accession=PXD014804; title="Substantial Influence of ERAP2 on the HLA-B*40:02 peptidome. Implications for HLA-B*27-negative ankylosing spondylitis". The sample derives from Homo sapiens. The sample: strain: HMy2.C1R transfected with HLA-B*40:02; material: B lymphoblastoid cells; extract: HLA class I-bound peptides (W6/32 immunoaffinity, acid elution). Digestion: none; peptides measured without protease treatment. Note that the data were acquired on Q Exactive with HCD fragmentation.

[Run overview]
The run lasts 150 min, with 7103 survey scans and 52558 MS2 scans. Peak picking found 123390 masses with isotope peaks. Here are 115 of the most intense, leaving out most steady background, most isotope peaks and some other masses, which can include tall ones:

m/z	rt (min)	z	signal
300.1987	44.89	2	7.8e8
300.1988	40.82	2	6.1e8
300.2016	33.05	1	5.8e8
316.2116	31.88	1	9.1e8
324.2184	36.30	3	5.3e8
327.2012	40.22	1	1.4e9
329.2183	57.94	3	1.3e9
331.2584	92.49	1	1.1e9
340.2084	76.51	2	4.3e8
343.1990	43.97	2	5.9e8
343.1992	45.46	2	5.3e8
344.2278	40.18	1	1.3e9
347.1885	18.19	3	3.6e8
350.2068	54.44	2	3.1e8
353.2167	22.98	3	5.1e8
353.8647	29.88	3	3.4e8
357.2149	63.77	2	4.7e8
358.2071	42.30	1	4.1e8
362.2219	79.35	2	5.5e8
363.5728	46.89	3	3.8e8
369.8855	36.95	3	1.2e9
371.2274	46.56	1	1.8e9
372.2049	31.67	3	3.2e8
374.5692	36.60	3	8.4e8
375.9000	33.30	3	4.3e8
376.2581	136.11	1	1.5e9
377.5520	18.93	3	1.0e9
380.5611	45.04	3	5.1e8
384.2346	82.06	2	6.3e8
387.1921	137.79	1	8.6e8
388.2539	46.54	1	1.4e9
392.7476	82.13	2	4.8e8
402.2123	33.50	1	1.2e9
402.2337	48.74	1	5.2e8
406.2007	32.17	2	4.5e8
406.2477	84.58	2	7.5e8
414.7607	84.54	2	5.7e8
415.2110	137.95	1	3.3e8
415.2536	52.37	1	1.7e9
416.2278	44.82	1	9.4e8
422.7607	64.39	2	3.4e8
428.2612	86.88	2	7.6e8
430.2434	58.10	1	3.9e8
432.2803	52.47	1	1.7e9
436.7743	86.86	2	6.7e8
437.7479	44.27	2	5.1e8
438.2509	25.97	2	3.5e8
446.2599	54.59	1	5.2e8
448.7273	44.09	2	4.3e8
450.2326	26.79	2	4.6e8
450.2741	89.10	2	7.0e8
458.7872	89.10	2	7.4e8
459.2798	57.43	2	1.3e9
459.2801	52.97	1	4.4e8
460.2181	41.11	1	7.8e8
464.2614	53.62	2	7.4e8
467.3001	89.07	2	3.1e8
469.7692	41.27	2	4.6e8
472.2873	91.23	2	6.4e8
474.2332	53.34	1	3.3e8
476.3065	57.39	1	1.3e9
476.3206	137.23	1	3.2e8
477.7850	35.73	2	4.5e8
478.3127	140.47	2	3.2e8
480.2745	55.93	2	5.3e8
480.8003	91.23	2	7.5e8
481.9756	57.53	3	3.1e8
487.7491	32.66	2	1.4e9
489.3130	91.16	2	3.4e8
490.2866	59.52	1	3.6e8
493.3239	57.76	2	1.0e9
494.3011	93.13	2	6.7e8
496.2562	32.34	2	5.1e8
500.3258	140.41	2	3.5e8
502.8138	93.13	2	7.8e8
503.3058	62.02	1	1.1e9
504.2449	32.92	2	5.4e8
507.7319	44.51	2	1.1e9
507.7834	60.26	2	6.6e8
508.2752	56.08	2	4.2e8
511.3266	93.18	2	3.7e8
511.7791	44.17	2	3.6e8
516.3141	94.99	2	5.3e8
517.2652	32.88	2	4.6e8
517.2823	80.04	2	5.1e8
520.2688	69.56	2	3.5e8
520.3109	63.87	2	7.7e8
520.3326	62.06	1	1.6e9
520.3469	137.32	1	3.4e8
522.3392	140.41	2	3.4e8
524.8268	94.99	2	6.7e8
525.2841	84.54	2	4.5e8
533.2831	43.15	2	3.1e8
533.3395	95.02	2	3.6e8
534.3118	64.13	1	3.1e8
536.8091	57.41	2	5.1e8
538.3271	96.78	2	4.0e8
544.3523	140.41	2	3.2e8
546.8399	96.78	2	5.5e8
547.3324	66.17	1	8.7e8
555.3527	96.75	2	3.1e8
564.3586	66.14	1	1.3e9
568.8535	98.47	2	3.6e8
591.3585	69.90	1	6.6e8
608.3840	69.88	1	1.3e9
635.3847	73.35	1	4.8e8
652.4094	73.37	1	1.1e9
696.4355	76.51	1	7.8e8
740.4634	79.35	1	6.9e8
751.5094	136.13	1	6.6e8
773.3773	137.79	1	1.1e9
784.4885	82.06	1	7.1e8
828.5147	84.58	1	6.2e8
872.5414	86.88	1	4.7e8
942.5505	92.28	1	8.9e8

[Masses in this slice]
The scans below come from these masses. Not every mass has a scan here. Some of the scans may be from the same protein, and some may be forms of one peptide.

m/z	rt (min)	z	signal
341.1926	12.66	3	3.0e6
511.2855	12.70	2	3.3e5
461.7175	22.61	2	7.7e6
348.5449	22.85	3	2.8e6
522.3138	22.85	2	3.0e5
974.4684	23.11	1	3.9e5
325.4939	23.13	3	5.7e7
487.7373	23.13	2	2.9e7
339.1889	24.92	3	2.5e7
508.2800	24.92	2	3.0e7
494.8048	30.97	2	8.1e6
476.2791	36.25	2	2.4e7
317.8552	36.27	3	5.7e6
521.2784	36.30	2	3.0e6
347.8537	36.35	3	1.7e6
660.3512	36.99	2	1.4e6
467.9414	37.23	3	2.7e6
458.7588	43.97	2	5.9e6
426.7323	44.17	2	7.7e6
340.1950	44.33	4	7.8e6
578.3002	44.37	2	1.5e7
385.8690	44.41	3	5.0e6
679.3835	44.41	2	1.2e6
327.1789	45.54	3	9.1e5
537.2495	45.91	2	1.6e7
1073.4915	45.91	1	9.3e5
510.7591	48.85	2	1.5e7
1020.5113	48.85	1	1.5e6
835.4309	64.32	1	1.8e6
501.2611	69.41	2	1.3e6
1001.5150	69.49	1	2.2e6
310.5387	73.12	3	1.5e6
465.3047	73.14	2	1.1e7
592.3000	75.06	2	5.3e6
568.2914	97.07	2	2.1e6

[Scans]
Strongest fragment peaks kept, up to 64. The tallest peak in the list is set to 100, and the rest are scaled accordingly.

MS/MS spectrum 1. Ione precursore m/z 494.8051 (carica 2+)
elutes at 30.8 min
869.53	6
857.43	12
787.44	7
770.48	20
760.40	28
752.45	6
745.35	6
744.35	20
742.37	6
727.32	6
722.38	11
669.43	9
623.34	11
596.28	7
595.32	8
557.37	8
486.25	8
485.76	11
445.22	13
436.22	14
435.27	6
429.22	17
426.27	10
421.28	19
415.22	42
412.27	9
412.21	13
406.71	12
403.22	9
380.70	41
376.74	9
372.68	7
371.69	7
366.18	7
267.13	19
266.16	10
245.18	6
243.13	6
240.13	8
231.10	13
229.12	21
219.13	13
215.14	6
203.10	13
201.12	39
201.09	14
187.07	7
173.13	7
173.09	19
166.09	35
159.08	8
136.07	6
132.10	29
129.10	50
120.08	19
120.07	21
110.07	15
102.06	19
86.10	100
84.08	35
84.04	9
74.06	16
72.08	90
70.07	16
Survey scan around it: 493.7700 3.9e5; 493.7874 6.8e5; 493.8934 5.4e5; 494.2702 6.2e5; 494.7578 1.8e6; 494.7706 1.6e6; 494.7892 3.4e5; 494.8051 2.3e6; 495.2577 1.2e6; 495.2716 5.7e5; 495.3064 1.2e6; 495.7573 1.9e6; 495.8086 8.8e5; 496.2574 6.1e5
Ions assigned:
m/z 120.07: y1 +T
m/z 219.13: y2 +V
m/z 669.43: b6
m/z 770.48: b7 +T
m/z 869.53: b8 +V
m/z 435.27: b8 2+
m/z 102.06: y1-H2O
m/z 201.12: y2-H2O
m/z 240.13: b2-H2O
m/z 752.45: b7-H2O
m/z 376.74: b7-H2O 2+
m/z 426.27: b8-H2O 2+
m/z 72.08: immonium V
m/z 74.06: immonium T
m/z 84.04: immonium E-H2O
m/z 84.08: immonium K-NH3
m/z 86.10: immonium L/I
Possible identities:
* KEKVLATVT (low)
Source protein: Large ribosomal subunit protein eL6 (RPL6, Q02878), if the peptide is right
Likely interfering peptide: VEHKVETF, 2+, precursor 494.76. Ions: y1 166.09, b2 229.12, y2 267.13, b3 366.18, y5 623.34, b6 722.38, y6 760.40

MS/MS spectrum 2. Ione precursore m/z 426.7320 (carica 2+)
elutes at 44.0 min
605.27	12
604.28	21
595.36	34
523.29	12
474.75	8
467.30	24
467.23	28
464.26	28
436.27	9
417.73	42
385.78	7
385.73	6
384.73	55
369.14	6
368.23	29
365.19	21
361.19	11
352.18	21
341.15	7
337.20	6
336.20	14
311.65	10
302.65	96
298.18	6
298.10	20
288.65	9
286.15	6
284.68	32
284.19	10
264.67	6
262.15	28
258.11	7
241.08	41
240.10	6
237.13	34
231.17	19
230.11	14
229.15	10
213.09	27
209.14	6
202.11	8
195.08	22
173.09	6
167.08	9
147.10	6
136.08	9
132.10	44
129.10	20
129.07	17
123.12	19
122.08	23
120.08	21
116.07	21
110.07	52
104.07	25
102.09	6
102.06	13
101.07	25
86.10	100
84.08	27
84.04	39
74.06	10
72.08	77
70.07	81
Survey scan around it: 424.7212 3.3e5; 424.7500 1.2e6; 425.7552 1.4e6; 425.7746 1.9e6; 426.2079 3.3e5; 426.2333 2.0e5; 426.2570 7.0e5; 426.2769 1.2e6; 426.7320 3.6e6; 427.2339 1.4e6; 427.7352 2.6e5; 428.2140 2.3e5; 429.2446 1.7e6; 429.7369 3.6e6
Ions assigned:
m/z 132.10: y1 +L
m/z 231.17: y2 +V
m/z 368.23: y3 +H
m/z 467.30: y4 +V
m/z 595.36: y6 +GA
m/z 298.18: y6 2+
m/z 258.11: b2 +QE
m/z 311.65: b6 2+
m/z 361.19: b7 2+ +V
m/z 240.10: b2-H2O
m/z 241.08: b2-NH3
m/z 298.10: b3-NH3
m/z 369.14: b4-NH3
m/z 467.23: b5-H2O
m/z 604.28: b6-H2O
m/z 605.27: b6-NH3
m/z 302.65: b6-H2O 2+
m/z 352.18: b7-H2O 2+
m/z 101.07: a1
m/z 230.11: a2
m/z 417.73: precursor-H2O 2+
m/z 129.07: int. GA
m/z 209.14: int. VH-CO
m/z 237.13: int. VH
m/z 336.20: int. VHV
m/z 365.19: int. GAVH
m/z 72.08: immonium V
m/z 84.04: immonium E-H2O
m/z 86.10: immonium L/I
m/z 102.06: immonium E
m/z 110.07: immonium H
Possible identities:
* QEGAVHVL (high)
* QEQVHVL (very low)
Source protein: Sorting nexin-14 (SNX14, Q9Y5W7)

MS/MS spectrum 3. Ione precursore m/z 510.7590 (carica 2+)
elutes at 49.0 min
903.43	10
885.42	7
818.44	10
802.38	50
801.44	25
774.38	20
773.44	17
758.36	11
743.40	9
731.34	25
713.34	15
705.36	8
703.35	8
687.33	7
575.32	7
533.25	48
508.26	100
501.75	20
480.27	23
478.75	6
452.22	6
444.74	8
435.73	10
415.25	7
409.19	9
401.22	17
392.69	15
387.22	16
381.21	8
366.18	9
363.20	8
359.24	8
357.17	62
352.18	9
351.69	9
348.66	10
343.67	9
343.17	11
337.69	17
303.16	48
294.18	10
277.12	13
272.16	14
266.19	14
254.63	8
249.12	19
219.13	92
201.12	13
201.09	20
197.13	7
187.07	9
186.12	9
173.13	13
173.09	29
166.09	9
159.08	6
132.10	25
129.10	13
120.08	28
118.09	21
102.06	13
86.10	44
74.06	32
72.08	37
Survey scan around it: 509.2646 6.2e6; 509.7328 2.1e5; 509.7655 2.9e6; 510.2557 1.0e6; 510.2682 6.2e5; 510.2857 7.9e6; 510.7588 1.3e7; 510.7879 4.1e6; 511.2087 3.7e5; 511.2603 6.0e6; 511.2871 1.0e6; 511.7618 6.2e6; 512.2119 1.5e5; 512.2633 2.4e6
Ions assigned:
m/z 118.09: y1 +V
m/z 219.13: y2 +T
m/z 533.25: b4
m/z 731.34: b6 +PT
m/z 366.18: b6 2+
m/z 802.38: b7 +A
m/z 903.43: b8 +T
m/z 452.22: b8 2+
m/z 201.12: y2-H2O
m/z 272.16: y3-H2O
m/z 713.34: b6-H2O
m/z 357.17: b6-H2O 2+
m/z 392.69: b7-H2O 2+
m/z 885.42: b8-H2O
m/z 703.35: a6
m/z 774.38: a7
m/z 501.75: precursor-H2O 2+
m/z 72.08: immonium V
m/z 74.06: immonium T
m/z 120.08: immonium F
Possible identities:
* RDFNPTATV (high)
Source protein: Hexokinase-1 (HK1, P19367)

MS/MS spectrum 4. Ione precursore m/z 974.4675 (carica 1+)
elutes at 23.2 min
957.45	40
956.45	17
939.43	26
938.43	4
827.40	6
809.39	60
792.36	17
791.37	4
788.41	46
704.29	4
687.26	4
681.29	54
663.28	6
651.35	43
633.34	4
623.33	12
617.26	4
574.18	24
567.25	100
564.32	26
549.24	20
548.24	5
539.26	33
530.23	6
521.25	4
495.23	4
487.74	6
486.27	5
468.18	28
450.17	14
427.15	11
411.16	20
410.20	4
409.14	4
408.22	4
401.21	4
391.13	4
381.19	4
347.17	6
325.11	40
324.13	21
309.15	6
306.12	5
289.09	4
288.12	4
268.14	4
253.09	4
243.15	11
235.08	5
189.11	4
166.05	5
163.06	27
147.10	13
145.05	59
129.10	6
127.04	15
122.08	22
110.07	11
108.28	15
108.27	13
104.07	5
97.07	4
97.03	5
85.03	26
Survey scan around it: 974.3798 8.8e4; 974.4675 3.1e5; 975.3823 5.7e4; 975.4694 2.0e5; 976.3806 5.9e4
Ions assigned:
m/z 408.22: y3 +NKF
m/z 564.32: y5 +GV
m/z 651.35: y6 +S
m/z 788.41: y7 +H
m/z 324.13: b3 +GEH
m/z 411.16: b4 +S
m/z 468.18: b5 +G
m/z 567.25: b6 +V
m/z 681.29: b7 +N
m/z 809.39: b8 +K
m/z 633.34: y6-H2O
m/z 450.17: b5-H2O
m/z 549.24: b6-H2O
m/z 663.28: b7-H2O
m/z 792.36: b8-NH3
m/z 539.26: a6
m/z 956.45: precursor-H2O
m/z 957.45: precursor-NH3
m/z 243.15: int. NK
m/z 381.19: int. HSGV
m/z 110.07: immonium H
Possible identities:
* GEHSGVNKF (very high)
Source protein: DENN domain-containing protein 2A (DENND2A, Q9ULE3)

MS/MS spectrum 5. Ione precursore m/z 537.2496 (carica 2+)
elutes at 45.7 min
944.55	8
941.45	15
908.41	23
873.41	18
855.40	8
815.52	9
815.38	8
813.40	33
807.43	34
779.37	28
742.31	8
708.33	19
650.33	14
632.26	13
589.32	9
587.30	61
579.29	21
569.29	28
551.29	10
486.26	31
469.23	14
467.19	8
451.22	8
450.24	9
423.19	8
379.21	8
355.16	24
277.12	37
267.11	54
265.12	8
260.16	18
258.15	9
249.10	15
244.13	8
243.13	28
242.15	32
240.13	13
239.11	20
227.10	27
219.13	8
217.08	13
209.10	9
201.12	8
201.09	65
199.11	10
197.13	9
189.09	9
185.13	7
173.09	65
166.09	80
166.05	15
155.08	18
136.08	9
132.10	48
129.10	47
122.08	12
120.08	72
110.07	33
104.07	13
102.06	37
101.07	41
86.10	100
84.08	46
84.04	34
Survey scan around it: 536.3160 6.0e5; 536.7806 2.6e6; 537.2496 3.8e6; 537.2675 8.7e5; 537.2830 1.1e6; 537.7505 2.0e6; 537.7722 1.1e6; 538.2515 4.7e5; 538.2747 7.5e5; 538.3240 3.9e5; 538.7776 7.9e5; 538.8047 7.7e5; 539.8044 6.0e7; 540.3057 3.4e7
Ions assigned:
m/z 166.09: y1 +F
m/z 632.26: y5
m/z 873.41: y7 +IQ
m/z 201.09: b2 +AE
m/z 579.29: b5 +IQH
m/z 650.33: b6 +A
m/z 779.37: b7 +E
m/z 908.41: b8 +E
m/z 277.12: y2-H2O
m/z 742.31: y6-H2O
m/z 855.40: y7-H2O
m/z 173.09: a2
m/z 551.29: a5
m/z 379.21: int. IQH
m/z 450.24: int. IQHA
m/z 467.19: int. HAEE
m/z 84.04: immonium E-H2O
m/z 86.10: immonium L/I
m/z 101.07: immonium Q
m/z 102.06: immonium E
m/z 110.07: immonium H
m/z 120.08: immonium F
Possible identities:
* AEIQHAEEF (very high)
Source protein: H/ACA ribonucleoprotein complex subunit DKC1 (DKC1, O60832)
Likely interfering peptide: KEEVTPEQL, 2+, precursor 536.78. Ions: y1 132.10, b2 258.15, y2 260.16, b4 486.26, b5 587.30, b7 813.40, b8 941.45

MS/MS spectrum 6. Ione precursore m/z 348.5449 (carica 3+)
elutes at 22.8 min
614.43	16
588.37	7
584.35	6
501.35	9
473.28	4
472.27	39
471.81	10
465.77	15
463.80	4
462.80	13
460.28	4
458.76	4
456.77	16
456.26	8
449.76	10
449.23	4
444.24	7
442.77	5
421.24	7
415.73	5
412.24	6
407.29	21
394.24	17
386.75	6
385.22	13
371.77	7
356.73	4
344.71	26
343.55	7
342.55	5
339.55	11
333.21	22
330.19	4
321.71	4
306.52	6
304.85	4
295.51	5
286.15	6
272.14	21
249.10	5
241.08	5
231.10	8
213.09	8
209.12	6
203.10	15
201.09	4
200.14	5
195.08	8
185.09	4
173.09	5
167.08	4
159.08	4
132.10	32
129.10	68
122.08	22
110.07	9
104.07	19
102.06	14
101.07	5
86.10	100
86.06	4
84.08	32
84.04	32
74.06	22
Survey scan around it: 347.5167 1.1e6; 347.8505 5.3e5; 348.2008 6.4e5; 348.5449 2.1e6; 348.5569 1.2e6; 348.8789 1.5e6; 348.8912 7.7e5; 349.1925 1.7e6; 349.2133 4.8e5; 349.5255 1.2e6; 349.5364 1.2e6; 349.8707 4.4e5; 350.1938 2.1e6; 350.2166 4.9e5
Ions assigned:
m/z 132.10: y1 +L
m/z 460.28: y4 +KEA
m/z 588.37: y5 +K
m/z 386.75: y7 2+ +LA
m/z 272.14: b2 +RD
m/z 385.22: b3 +L
m/z 456.26: b4 +A
m/z 584.35: b5 +K
m/z 356.73: b6 2+ +K
m/z 421.24: b7 2+ +E
m/z 456.77: b8 2+ +A
m/z 412.24: b7-H2O 2+
m/z 84.04: immonium E-H2O
m/z 84.08: immonium K-NH3
m/z 86.10: immonium L/I
m/z 102.06: immonium E
Possible identities:
* RDLAKKEAL (very high)
Source protein: Chromodomain-helicase-DNA-binding protein 1 (CHD1, O14646)

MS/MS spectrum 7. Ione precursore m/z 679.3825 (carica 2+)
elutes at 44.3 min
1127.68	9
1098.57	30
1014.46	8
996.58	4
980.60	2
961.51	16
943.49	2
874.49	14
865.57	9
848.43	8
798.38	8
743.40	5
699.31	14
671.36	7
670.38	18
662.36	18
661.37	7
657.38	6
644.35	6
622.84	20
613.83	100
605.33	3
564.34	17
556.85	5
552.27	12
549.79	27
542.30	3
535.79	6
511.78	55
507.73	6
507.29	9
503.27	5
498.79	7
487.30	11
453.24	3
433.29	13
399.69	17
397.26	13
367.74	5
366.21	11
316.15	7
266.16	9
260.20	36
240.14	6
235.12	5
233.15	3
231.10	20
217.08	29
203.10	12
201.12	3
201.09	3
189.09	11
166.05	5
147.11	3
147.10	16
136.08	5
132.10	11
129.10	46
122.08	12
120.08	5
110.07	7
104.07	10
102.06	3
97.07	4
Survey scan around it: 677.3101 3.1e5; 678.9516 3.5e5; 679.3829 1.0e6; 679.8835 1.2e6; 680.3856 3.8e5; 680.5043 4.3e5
Ions assigned:
m/z 132.10: y1 +L
m/z 260.20: y2 +K
m/z 397.26: y3 +H
m/z 865.57: y7
m/z 433.29: y7 2+
m/z 980.60: y8 +D
m/z 1127.68: y9 +F
m/z 564.34: y9 2+
m/z 231.10: b2 +TE
m/z 848.43: b7
m/z 961.51: b8 +L
m/z 1098.57: b9 +H
m/z 549.79: b9 2+
m/z 613.83: b10 2+ +K
m/z 943.49: b8-H2O
m/z 203.10: a2
m/z 670.38: precursor-H2O 2+
m/z 266.16: int. HK
m/z 102.06: immonium E
m/z 110.07: immonium H
m/z 120.08: immonium F
Possible identities:
* TEFDARKLHKL (very high)
Source protein: Chromodomain-helicase-DNA-binding protein 1 (CHD1, O14646) (or a close relative)

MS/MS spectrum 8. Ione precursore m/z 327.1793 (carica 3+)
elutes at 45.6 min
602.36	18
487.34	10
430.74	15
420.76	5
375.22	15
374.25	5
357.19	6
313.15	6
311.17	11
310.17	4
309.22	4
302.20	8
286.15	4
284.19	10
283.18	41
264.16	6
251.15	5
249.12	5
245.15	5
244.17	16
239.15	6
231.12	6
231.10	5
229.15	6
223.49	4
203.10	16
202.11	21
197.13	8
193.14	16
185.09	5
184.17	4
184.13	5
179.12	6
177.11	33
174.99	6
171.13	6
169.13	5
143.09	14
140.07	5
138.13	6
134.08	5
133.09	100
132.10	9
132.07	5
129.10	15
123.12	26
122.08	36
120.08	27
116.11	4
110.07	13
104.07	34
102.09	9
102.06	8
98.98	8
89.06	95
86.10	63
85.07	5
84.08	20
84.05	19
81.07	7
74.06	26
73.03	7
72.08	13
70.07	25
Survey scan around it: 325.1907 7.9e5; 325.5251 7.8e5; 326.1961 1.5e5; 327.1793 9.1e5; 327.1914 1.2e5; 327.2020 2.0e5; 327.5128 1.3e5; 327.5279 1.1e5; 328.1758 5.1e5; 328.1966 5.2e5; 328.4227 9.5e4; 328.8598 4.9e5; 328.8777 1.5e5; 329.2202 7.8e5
Against scan 7, the neutral mass is about 378.23 Da lighter. Shared peaks include that scan's b2 and y1. Shifted by that mass, divided by the ion's charge: that scan's y7 to 487.34 (y4 here), y7 2+ to 244.17 (y4 2+ here), y8 to 602.36 (y5 here), y9 2+ to 375.22 (y6 2+ here).
Ions assigned:
m/z 132.10: y1 +L
m/z 487.34: y4 +ARK
m/z 244.17: y4 2+
m/z 602.36: y5 +D
m/z 375.22: y6 2+ +F
m/z 231.10: b2 +TE
m/z 430.74: y7-H2O 2+
m/z 74.06: a1
m/z 203.10: a2
m/z 84.05: immonium E-H2O
m/z 84.08: immonium K-NH3
m/z 86.10: immonium L/I
m/z 102.06: immonium E
m/z 120.08: immonium F
Possible identities:
* TEFDARKL (very high)
Source protein: Chromodomain-helicase-DNA-binding protein 1 (CHD1, O14646) (or a close relative)

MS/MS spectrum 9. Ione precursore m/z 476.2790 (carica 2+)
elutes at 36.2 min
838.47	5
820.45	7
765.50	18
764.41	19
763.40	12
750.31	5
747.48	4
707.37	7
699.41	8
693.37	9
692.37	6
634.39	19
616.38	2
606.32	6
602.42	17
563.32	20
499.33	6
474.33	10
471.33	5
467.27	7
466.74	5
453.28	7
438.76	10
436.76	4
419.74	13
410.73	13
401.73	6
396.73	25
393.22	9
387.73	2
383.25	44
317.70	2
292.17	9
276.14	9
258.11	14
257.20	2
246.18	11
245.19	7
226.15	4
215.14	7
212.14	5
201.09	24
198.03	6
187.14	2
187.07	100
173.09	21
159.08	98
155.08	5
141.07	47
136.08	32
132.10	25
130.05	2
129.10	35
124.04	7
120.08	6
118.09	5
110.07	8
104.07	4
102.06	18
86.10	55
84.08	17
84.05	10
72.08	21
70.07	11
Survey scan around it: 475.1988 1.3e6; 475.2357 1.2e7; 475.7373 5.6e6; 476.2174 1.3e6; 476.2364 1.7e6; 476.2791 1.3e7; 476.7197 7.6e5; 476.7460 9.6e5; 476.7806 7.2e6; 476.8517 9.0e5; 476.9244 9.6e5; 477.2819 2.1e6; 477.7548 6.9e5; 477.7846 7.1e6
Ions assigned:
m/z 132.10: y1 +L
m/z 245.19: y2 +L
m/z 474.33: y4 +KT
m/z 602.42: y5 +K
m/z 383.25: y6 2+ +Y
m/z 187.07: b2 +GE
m/z 606.32: b5 +YKK
m/z 707.37: b6 +T
m/z 410.73: b7 2+ +L
m/z 747.48: y6-H2O
m/z 438.76: y7-H2O 2+
m/z 401.73: b7-H2O 2+
m/z 159.08: a2
m/z 467.27: precursor-H2O 2+
m/z 187.14: int. TL-CO
m/z 215.14: int. TL
m/z 257.20: int. KK
m/z 292.17: int. YK
m/z 471.33: int. KKTL
m/z 84.05: immonium E-H2O
m/z 84.08: immonium K-NH3
m/z 86.10: immonium L/I
m/z 102.06: immonium E
m/z 136.08: immonium Y
Possible identities:
* GEYKKTLL (very high)
Source protein: Annexin A6 (ANXA6, P08133)

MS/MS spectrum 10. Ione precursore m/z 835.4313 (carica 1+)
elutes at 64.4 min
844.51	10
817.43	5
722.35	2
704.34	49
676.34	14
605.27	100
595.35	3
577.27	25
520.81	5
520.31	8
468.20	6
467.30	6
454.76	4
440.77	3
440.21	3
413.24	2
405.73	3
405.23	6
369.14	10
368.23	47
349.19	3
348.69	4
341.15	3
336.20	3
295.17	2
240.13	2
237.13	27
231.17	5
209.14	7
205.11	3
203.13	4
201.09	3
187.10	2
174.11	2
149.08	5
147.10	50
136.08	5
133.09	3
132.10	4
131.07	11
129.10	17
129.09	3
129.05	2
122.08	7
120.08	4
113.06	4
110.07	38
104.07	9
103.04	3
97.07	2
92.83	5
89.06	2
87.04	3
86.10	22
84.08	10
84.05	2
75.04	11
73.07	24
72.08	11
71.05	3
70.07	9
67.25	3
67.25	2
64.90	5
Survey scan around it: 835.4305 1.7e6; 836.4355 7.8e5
Against scan 2, this peptide measures about 17.03 Da lighter. The peaks in common include that scan's y1, y2, y3, y4 and y6.
Ions assigned:
m/z 132.10: y1 +L
m/z 231.17: y2 +V
m/z 368.23: y3 +H
m/z 467.30: y4 +V
m/z 595.35: y6 +GA
m/z 369.14: b4
m/z 468.20: b5 +V
m/z 605.27: b6 +H
m/z 704.34: b7 +V
m/z 84.05: a1
m/z 341.15: a4
m/z 440.21: a5
m/z 577.27: a6
m/z 676.34: a7
m/z 209.14: int. VH-CO
m/z 237.13: int. VH
m/z 336.20: int. VHV
m/z 72.08: immonium V
m/z 86.10: immonium L/I
m/z 110.07: immonium H
Possible identities:
* [-17.0265]-QEGAVHVL (very high)
Source protein: Sorting nexin-14 (SNX14, Q9Y5W7)

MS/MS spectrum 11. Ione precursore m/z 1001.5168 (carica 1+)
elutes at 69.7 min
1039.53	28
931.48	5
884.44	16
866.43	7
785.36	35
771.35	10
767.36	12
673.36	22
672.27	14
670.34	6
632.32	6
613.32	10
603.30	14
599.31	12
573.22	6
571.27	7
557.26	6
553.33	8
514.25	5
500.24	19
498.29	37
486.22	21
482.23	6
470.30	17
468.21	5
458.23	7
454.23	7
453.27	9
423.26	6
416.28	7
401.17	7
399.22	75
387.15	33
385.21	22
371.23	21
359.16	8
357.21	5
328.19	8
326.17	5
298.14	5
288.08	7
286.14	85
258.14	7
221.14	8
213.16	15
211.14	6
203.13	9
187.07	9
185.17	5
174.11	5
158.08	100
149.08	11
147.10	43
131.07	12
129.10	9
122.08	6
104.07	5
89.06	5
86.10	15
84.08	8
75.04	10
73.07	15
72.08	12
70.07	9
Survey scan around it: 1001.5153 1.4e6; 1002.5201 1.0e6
Ions assigned:
m/z 603.30: y6
m/z 187.07: b2 +GE
m/z 286.14: b3 +V
m/z 399.22: b4 +I
m/z 498.29: b5 +V
m/z 613.32: b6 +D
m/z 670.34: b7 +G
m/z 785.36: b8 +D
m/z 884.44: b9 +V
m/z 486.22: y5-H2O
m/z 767.36: b8-H2O
m/z 866.43: b9-H2O
m/z 258.14: a3
m/z 371.23: a4
m/z 470.30: a5
m/z 288.08: int. DGD
m/z 328.19: int. IVD
m/z 385.21: int. IVDG
m/z 387.15: int. VDGD
m/z 72.08: immonium V
m/z 86.10: immonium L/I
Possible identities:
* GEVIVDGDVV (very high)
Source protein: Calcium-transporting ATPase type 2C member 1 (ATP2C1, P98194)

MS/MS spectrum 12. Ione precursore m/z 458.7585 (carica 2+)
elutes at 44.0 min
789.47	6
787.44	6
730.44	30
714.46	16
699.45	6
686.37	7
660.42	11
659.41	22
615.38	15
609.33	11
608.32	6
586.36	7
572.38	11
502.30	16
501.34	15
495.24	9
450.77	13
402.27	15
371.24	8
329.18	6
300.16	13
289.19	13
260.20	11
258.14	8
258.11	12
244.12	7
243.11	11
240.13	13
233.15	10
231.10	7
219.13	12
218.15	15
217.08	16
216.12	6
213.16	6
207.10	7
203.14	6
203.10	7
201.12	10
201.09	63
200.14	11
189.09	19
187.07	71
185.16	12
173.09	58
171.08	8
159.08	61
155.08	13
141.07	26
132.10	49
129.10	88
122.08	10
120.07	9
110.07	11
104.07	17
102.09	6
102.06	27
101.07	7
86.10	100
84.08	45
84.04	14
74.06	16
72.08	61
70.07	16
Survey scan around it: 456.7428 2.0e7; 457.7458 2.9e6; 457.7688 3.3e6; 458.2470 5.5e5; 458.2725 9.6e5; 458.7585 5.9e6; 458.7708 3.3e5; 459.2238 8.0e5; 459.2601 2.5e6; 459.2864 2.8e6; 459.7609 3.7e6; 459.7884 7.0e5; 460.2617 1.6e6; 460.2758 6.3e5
Ions assigned:
m/z 218.15: y2 +KA
m/z 289.19: y3 +A
m/z 402.27: y4 +L
m/z 501.34: y5 +V
m/z 572.38: y6 +A
m/z 659.41: y7 +S
m/z 730.44: y8 +A
m/z 187.07: b2 +GE
m/z 258.11: b3 +A
m/z 200.14: y2-H2O
m/z 201.12: y2-NH3
m/z 159.08: a2
m/z 240.13: int. SAV-H2O
m/z 258.14: int. SAV
m/z 329.18: int. ASAV
m/z 72.08: immonium V
m/z 84.04: immonium E-H2O
m/z 84.08: immonium K-NH3
m/z 86.10: immonium L/I
m/z 102.06: immonium E
Possible identities:
* GEASAVLAKA (very high)
Source protein: Stomatin-like protein 2, mitochondrial (STOML2, Q9UJZ1)

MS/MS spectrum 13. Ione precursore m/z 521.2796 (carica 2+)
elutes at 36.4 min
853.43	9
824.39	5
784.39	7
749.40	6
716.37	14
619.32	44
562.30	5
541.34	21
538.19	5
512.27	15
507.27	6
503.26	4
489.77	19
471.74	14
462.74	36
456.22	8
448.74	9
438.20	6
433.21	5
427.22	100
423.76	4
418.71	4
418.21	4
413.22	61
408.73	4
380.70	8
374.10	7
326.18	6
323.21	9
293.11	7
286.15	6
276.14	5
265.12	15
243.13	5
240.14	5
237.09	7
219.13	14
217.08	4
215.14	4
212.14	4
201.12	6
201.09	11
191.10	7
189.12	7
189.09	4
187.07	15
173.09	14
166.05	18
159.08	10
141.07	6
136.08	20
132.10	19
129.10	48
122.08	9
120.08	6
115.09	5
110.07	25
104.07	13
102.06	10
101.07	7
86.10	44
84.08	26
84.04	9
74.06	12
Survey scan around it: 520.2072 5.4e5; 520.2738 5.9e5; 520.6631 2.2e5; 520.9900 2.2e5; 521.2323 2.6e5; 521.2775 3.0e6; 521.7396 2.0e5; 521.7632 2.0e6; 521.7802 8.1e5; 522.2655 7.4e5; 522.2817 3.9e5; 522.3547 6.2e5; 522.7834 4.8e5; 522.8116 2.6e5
Ions assigned:
m/z 189.12: y2 +AV
m/z 326.18: y3 +H
m/z 286.15: b2 +RE
m/z 562.30: b4 +IY
m/z 619.32: b5 +G
m/z 716.37: b6 +P
m/z 853.43: b7 +H
m/z 427.22: b7 2+
m/z 462.74: b8 2+ +A
m/z 418.21: b7-H2O 2+
m/z 512.27: precursor-H2O 2+
m/z 84.04: immonium E-H2O
m/z 86.10: immonium L/I
m/z 102.06: immonium E
m/z 110.07: immonium H
m/z 136.08: immonium Y
Possible identities:
* REIYGPHAV (very high)
Source protein: Protein mono-ADP-ribosyltransferase PARP8 (PARP8, Q8N3A8)

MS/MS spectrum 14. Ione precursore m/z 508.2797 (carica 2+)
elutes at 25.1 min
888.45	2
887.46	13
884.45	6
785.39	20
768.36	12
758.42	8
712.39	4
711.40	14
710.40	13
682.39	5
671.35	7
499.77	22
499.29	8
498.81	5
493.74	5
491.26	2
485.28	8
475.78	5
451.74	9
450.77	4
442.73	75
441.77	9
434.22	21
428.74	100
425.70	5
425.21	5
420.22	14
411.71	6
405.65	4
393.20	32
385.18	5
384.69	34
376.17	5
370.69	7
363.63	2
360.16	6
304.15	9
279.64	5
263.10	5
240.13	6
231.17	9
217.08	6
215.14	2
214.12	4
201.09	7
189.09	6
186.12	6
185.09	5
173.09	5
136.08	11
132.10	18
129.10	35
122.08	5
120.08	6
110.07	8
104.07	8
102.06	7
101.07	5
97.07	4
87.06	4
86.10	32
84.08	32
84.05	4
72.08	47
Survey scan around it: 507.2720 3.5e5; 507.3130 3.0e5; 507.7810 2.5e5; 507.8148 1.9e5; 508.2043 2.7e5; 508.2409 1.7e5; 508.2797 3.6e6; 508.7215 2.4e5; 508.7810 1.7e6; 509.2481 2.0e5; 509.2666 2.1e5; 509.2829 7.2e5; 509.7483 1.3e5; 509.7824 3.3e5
Ions assigned:
m/z 132.10: y1 +L
m/z 231.17: y2 +V
m/z 758.42: y6
m/z 887.46: y7 +E
m/z 671.35: b5
m/z 785.39: b6 +N
m/z 393.20: b6 2+
m/z 884.45: b7 +V
m/z 442.73: b7 2+
m/z 240.13: b2-H2O
m/z 768.36: b6-NH3
m/z 384.69: b6-NH3 2+
m/z 434.22: b7-NH3 2+
m/z 499.77: precursor-NH3 2+
m/z 186.12: int. NV-CO
m/z 214.12: int. NV
m/z 72.08: immonium V
m/z 84.05: immonium E-H2O
m/z 84.08: immonium K-NH3
m/z 86.10: immonium L/I
m/z 87.06: immonium N
m/z 101.07: immonium Q
m/z 102.06: immonium E
Possible identities:
* KEREQNVL (very high)
Source protein: Lymphoid-specific helicase (HELLS, Q9NRZ9)

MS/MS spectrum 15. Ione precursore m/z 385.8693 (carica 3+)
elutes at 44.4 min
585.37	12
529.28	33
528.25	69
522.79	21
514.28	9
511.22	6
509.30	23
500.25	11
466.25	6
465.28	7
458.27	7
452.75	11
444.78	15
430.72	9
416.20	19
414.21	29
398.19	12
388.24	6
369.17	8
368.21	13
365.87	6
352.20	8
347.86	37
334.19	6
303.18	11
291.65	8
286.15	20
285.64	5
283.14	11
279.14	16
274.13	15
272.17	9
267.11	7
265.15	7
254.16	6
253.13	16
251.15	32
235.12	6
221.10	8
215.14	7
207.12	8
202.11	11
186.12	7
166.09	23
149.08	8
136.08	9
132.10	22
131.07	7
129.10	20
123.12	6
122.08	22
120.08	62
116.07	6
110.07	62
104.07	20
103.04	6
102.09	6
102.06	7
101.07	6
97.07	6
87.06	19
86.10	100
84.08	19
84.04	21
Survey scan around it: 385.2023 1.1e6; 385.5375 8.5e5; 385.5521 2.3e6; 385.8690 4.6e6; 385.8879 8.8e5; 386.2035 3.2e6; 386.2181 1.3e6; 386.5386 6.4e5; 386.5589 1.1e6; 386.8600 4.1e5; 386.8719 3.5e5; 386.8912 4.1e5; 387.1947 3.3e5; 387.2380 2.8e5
Ions assigned:
m/z 132.10: y1 +L
m/z 279.14: y2 +M[+15.9949]
m/z 416.20: y3 +H
m/z 529.28: y4 +L
m/z 265.15: y4 2+
m/z 500.25: y8 2+
m/z 286.15: b2 +RE
m/z 414.21: b3 +Q
m/z 528.25: b4 +N
m/z 215.14: y2-CH4SO
m/z 352.20: y3-CH4SO
m/z 398.19: y3-H2O
m/z 465.28: y4-CH4SO
m/z 430.72: b7-NH3 2+
m/z 84.04: immonium E-H2O
m/z 86.10: immonium L/I
m/z 87.06: immonium N
m/z 101.07: immonium Q
m/z 102.06: immonium E
m/z 110.07: immonium H
Possible identities:
* REQNVLHM[+15.9949]L (very high)
Source protein: Lymphoid-specific helicase (HELLS, Q9NRZ9)

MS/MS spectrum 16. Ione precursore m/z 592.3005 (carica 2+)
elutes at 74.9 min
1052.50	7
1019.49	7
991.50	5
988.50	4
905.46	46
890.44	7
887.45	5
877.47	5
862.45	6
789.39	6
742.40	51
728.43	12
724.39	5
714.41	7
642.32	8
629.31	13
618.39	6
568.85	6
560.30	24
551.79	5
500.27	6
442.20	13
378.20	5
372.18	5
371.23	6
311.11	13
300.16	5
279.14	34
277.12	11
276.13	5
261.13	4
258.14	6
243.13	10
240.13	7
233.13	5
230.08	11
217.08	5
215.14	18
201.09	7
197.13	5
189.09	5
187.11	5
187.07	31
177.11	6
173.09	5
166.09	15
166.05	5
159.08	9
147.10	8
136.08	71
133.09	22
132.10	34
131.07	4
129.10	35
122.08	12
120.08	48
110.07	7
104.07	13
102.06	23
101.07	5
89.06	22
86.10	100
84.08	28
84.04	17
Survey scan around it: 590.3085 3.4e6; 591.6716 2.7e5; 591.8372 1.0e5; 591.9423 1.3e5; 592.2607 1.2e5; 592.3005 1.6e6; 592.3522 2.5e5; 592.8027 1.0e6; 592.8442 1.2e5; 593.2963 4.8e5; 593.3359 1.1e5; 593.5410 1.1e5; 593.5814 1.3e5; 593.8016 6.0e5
Ions assigned:
m/z 132.10: y1 +L
m/z 279.14: y2 +M[+15.9949]
m/z 442.20: y3 +Y
m/z 258.14: b2 +KE
m/z 371.23: b3 +L
m/z 500.27: b4 +E
m/z 629.31: b5 +E
m/z 742.40: b6 +I
m/z 905.46: b7 +Y
m/z 1052.50: b8 +M[+15.9949]
m/z 215.14: y2-CH4SO
m/z 261.13: y2-H2O
m/z 378.20: y3-CH4SO
m/z 862.45: y7-CH4SO
m/z 991.50: y8-CH4SO
m/z 240.13: b2-H2O
m/z 724.39: b6-H2O
m/z 887.45: b7-H2O
m/z 988.50: b8-CH4SO
m/z 714.41: a6
m/z 877.47: a7
m/z 560.30: precursor-CH4SO 2+
m/z 243.13: int. EL
m/z 311.11: int. YM[+15.9949]
m/z 372.18: int. ELE
m/z 84.04: immonium E-H2O
m/z 84.08: immonium K-NH3
m/z 86.10: immonium L/I
m/z 102.06: immonium E
m/z 136.08: immonium Y
Possible identities:
* KELEEIYM[+15.9949]L (very high)
Source protein: Chromodomain-helicase-DNA-binding protein 1 (CHD1, O14646) (or a close relative)

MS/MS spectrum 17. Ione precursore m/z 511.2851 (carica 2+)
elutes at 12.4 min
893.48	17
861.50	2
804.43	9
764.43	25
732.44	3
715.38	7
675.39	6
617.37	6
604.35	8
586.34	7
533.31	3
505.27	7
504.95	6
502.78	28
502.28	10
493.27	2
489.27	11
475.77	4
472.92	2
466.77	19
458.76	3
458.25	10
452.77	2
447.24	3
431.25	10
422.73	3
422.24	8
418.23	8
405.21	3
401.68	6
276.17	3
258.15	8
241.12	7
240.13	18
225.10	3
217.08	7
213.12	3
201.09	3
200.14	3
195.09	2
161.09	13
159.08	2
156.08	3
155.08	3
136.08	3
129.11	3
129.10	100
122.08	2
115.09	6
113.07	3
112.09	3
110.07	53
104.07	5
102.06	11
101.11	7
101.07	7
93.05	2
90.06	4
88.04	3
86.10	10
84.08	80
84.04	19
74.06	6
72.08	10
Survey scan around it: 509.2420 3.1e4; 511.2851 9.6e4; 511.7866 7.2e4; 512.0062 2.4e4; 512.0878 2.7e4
Ions assigned:
m/z 90.06: y1 +A
m/z 161.09: y2 +A
m/z 418.23: y4 +KE
m/z 489.27: y5 +A
m/z 617.37: y6 +K
m/z 764.43: y7 +F
m/z 893.48: y8 +E
m/z 447.24: y8 2+
m/z 258.15: b2 +KE
m/z 405.21: b3 +F
m/z 533.31: b4 +K
m/z 604.35: b5 +A
m/z 732.44: b6 +K
m/z 861.50: b7 +E
m/z 431.25: b7 2+
m/z 466.77: b8 2+ +A
m/z 240.13: b2-H2O
m/z 241.12: b2-NH3
m/z 586.34: b5-H2O
m/z 422.24: b7-H2O 2+
m/z 422.73: b7-NH3 2+
m/z 458.25: b8-NH3 2+
m/z 101.11: a1
m/z 502.28: precursor-H2O 2+
m/z 502.78: precursor-NH3 2+
m/z 84.04: immonium E-H2O
m/z 84.08: immonium K-NH3
m/z 102.06: immonium E
Possible identities:
* KEFKAKEAA (high)
Source protein: V-type proton ATPase subunit G 1 (ATP6V1G1, O75348)

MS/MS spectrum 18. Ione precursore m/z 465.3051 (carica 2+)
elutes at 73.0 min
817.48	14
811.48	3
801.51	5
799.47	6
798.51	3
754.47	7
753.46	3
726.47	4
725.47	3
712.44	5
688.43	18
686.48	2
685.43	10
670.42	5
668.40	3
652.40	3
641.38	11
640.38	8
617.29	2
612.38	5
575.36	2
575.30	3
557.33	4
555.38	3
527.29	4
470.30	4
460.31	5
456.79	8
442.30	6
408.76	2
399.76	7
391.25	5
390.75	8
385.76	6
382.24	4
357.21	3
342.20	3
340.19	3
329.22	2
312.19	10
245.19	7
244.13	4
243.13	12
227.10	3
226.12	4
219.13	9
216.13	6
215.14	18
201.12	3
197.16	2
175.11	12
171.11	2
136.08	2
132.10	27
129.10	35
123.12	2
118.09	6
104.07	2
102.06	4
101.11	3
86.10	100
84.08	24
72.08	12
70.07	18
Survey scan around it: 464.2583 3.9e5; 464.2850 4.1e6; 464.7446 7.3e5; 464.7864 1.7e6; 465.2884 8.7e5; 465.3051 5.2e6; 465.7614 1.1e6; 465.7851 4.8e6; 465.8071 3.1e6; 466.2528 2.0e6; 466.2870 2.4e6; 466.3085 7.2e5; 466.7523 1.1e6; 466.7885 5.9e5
Ions assigned:
m/z 132.10: y1 +L
m/z 245.19: y2 +L
m/z 460.31: y4 +SK
m/z 686.48: y6 +LI
m/z 801.51: y7 +D
m/z 244.13: b2 +KD
m/z 357.21: b3 +L
m/z 470.30: b4 +I
m/z 557.33: b5 +S
m/z 685.43: b6 +K
m/z 798.51: b7 +L
m/z 399.76: b7 2+
m/z 442.30: y4-H2O
m/z 555.38: y5-H2O
m/z 226.12: b2-H2O
m/z 227.10: b2-NH3
m/z 340.19: b3-NH3
m/z 668.40: b6-NH3
m/z 390.75: b7-H2O 2+
m/z 391.25: b7-NH3 2+
m/z 101.11: a1
m/z 216.13: a2
m/z 329.22: a3
m/z 456.79: precursor-NH3 2+
m/z 201.12: int. IS
m/z 342.20: int. DLI
m/z 84.08: immonium K-NH3
m/z 86.10: immonium L/I
Possible identities:
* KDLISKLL (high)
* KDLLSKLL (very low)
Source protein: MAP kinase-interacting serine/threonine-protein kinase 1 (MKNK1, Q9BUB5) (or a close relative)

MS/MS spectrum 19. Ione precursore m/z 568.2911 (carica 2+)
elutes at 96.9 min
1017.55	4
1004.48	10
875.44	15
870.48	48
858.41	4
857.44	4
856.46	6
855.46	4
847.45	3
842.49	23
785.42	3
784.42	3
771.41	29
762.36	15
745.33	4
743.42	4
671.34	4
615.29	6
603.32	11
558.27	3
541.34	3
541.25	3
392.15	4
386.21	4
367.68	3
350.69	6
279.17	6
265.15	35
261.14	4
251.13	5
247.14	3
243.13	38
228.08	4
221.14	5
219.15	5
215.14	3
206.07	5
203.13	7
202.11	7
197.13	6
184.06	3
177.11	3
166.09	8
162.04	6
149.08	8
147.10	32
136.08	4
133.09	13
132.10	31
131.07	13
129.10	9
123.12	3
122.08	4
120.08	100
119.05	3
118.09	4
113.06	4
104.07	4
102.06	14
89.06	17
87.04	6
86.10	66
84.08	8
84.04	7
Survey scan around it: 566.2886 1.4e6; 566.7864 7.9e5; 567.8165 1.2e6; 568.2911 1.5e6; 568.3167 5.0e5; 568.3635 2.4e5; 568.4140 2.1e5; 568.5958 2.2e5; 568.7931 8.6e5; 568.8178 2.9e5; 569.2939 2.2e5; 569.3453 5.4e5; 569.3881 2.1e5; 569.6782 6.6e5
Ions assigned:
m/z 132.10: y1 +L
m/z 261.14: y2 +E
m/z 558.27: b4
m/z 615.29: b5 +G
m/z 762.36: b6 +F
m/z 875.44: b7 +L
m/z 1004.48: b8 +E
m/z 243.13: y2-H2O
m/z 745.33: b6-NH3
m/z 858.41: b7-NH3
m/z 847.45: a7
m/z 84.04: immonium E-H2O
m/z 84.08: immonium K-NH3
m/z 86.10: immonium L/I
m/z 102.06: immonium E
m/z 120.08: immonium F
Possible identities:
* KDWQGFLEL (high)
Source protein: Glutathione S-transferase omega-1 (GSTO1, P78417)

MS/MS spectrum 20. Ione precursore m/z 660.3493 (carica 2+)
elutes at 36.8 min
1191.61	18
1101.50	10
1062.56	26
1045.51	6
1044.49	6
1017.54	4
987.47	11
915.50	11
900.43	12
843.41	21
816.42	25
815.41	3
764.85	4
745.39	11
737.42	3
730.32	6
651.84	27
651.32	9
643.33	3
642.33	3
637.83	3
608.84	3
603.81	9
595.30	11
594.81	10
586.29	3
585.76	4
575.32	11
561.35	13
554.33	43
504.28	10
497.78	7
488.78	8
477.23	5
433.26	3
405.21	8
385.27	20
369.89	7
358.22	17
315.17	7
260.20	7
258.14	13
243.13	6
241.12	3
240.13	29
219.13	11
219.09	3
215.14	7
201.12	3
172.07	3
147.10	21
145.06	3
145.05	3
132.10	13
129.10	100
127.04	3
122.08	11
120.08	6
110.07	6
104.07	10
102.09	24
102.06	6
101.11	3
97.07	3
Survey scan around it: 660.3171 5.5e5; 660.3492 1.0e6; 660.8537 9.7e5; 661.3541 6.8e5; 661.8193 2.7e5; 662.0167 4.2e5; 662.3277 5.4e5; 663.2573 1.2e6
Ions assigned:
m/z 132.10: y1 +L
m/z 745.39: y7
m/z 816.42: y8 +A
m/z 915.50: y9 +V
m/z 1062.56: y10 +F
m/z 1191.61: y11 +E
m/z 258.14: b2 +KE
m/z 405.21: b3 +F
m/z 504.28: b4 +V
m/z 575.32: b5 +A
m/z 1017.54: b9
m/z 594.81: b11 2+ +GN
m/z 240.13: b2-H2O
m/z 241.12: b2-NH3
m/z 586.29: b11-NH3 2+
m/z 101.11: a1
m/z 651.84: precursor-NH3 2+
m/z 315.17: int. KEG
m/z 102.06: immonium E
m/z 120.08: immonium F
Possible identities:
* KEFVAKEGQGNL (very high)
Source protein: NEDD8-activating enzyme E1 regulatory subunit (NAE1, Q13564)

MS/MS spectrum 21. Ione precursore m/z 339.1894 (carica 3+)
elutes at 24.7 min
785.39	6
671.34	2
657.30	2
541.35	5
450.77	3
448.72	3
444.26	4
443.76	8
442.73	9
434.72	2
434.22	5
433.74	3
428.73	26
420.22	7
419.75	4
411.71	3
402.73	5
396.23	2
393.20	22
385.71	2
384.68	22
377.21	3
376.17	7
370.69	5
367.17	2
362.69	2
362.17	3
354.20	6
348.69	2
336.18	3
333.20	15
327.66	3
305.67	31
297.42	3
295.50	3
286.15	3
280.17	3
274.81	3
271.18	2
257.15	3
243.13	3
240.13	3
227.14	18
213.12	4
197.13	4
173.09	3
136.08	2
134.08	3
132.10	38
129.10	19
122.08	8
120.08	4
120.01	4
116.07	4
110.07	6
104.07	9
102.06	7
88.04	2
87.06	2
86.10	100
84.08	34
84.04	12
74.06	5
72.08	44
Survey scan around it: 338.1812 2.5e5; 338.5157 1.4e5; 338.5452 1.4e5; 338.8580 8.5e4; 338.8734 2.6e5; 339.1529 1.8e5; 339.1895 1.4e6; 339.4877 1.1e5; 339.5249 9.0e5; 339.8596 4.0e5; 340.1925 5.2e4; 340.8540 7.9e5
The same neutral mass as scan 14, in a different charge state and at about the same time. The peaks in common include scan 14's b5, b6, b6 2+, b7 2+ and y1.
Ions assigned:
m/z 132.10: y1 +L
m/z 671.34: b5
m/z 336.18: b5 2+
m/z 785.39: b6 +N
m/z 393.20: b6 2+
m/z 442.73: b7 2+ +V
m/z 240.13: b2-H2O
m/z 396.23: b3-H2O
m/z 327.66: b5-NH3 2+
m/z 384.68: b6-NH3 2+
m/z 434.22: b7-NH3 2+
m/z 286.15: int. ER
m/z 72.08: immonium V
m/z 84.04: immonium E-H2O
m/z 84.08: immonium K-NH3
m/z 86.10: immonium L/I
m/z 87.06: immonium N
m/z 102.06: immonium E
Possible identities:
* KEREQNVL (high)
Source protein: Lymphoid-specific helicase (HELLS, Q9NRZ9)

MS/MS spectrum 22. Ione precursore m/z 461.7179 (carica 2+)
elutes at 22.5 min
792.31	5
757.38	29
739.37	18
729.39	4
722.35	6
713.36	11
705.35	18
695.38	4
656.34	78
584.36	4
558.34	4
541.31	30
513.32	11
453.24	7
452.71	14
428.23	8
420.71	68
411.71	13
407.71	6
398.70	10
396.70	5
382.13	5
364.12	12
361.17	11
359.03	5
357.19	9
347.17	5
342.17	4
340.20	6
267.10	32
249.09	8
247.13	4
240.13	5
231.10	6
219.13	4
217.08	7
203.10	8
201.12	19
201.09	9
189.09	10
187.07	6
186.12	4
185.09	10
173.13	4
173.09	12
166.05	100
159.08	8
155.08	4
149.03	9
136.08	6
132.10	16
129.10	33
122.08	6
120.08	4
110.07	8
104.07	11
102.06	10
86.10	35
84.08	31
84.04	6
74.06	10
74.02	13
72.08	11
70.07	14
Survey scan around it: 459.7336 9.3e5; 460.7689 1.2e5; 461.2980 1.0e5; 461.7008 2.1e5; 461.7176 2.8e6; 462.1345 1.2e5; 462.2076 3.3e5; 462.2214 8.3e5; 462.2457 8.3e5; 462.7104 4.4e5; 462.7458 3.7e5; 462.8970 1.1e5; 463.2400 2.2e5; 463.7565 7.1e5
Ions assigned:
m/z 166.05: y1 +M[+15.9949]
m/z 267.10: y2 +T
m/z 382.13: y3 +D
m/z 722.35: y6 +RAL
m/z 201.09: b2 +AE
m/z 357.19: b3 +R
m/z 428.23: b4 +A
m/z 541.31: b5 +L
m/z 656.34: b6 +D
m/z 757.38: b7 +T
m/z 203.10: y2-CH4SO
m/z 249.09: y2-H2O
m/z 364.12: y3-H2O
m/z 739.37: b7-H2O
m/z 173.09: a2
m/z 513.32: a5
m/z 729.39: a7
m/z 452.71: precursor-H2O 2+
m/z 189.09: int. DT-CO
m/z 217.08: int. DT
m/z 74.06: immonium T
m/z 84.04: immonium E-H2O
m/z 86.10: immonium L/I
m/z 102.06: immonium E
Possible identities:
* AERALDTM[+15.9949] (very high)
Source protein: Polyadenylate-binding protein 1 (PABPC1, P11940) (or a close relative)

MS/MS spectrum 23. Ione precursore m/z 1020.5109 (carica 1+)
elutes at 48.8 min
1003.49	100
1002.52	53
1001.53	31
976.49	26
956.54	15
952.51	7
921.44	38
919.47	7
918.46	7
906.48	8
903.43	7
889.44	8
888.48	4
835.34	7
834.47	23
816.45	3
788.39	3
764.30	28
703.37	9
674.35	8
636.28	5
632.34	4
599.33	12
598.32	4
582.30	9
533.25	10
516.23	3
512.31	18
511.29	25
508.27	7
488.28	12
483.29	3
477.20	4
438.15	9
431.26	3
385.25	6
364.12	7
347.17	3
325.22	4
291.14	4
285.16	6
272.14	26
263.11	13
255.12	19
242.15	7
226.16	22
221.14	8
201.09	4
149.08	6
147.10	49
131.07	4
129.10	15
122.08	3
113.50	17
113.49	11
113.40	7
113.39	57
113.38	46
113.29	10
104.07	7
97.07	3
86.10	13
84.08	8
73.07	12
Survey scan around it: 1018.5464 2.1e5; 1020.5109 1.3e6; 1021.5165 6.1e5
Ions assigned:
m/z 488.28: y5
m/z 272.14: b2 +RD
m/z 533.25: b4 +FN
m/z 903.43: b8
m/z 516.23: b4-NH3
m/z 1002.52: precursor-H2O
m/z 1003.49: precursor-NH3
Possible identities:
* RDFNPTATV (high)
Source protein: Hexokinase-1 (HK1, P19367)

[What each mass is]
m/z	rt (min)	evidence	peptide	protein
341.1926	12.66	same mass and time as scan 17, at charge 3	KEFKAKEAA	ATP6V1G1
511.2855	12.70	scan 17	KEFKAKEAA	ATP6V1G1
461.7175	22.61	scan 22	AERALDTM[+15.9949]	PABPC1 (or a close relative)
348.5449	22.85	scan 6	RDLAKKEAL	CHD1
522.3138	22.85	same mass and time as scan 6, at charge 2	RDLAKKEAL	CHD1
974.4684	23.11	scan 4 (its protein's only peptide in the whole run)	GEHSGVNKF	DENND2A (rests on one peptide)
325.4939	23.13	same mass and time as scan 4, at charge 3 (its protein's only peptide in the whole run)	GEHSGVNKF	DENND2A (rests on one peptide)
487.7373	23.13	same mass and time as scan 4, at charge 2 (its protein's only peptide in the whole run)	GEHSGVNKF	DENND2A (rests on one peptide)
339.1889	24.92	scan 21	KEREQNVL	HELLS
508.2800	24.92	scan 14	KEREQNVL	HELLS
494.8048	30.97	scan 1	KEKVLATVT (only a guess)	RPL6, if the peptide is right
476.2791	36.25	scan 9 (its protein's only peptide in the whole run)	GEYKKTLL	ANXA6 (rests on one peptide)
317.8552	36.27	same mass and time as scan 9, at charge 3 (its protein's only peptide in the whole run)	GEYKKTLL	ANXA6 (rests on one peptide)
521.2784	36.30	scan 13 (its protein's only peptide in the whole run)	REIYGPHAV	PARP8 (rests on one peptide)
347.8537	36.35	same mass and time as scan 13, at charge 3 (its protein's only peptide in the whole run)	REIYGPHAV	PARP8 (rests on one peptide)
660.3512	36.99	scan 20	KEFVAKEGQGNL	NAE1
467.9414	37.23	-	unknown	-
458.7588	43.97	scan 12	GEASAVLAKA	STOML2
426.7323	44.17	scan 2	QEGAVHVL	SNX14
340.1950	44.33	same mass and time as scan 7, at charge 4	TEFDARKLHKL	CHD1 (or a close relative)
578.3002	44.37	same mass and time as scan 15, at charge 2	REQNVLHM[+15.9949]L	HELLS
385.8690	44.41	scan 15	REQNVLHM[+15.9949]L	HELLS
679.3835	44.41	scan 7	TEFDARKLHKL	CHD1 (or a close relative)
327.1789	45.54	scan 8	TEFDARKL	CHD1 (or a close relative)
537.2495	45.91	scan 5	AEIQHAEEF	DKC1
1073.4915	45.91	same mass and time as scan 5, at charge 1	AEIQHAEEF	DKC1
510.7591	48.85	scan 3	RDFNPTATV	HK1
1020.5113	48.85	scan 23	RDFNPTATV	HK1
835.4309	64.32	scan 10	[-17.0265]-QEGAVHVL	SNX14
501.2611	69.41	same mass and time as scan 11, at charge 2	GEVIVDGDVV	ATP2C1
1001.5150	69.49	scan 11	GEVIVDGDVV	ATP2C1
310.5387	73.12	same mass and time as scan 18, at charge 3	KDLISKLL	MKNK1 (or a close relative)
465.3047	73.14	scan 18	KDLISKLL	MKNK1 (or a close relative)
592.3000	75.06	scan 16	KELEEIYM[+15.9949]L	CHD1 (or a close relative)
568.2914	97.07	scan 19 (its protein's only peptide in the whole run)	KDWQGFLEL	GSTO1 (rests on one peptide)

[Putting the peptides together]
- Scans 6, 7, 8 and 16: 4 peptides of Chromodomain-helicase-DNA-binding protein 1 (CHD1, O14646). These scans cover residues 1062-1070, 1315-1323 and 1486-1496 of its 1710 residues. 3 of the peptides could also come from a close relative.
- Scans 14, 15 and 21: 2 peptides of Lymphoid-specific helicase (HELLS, Q9NRZ9). These scans cover residues 430-440 of its 838 residues.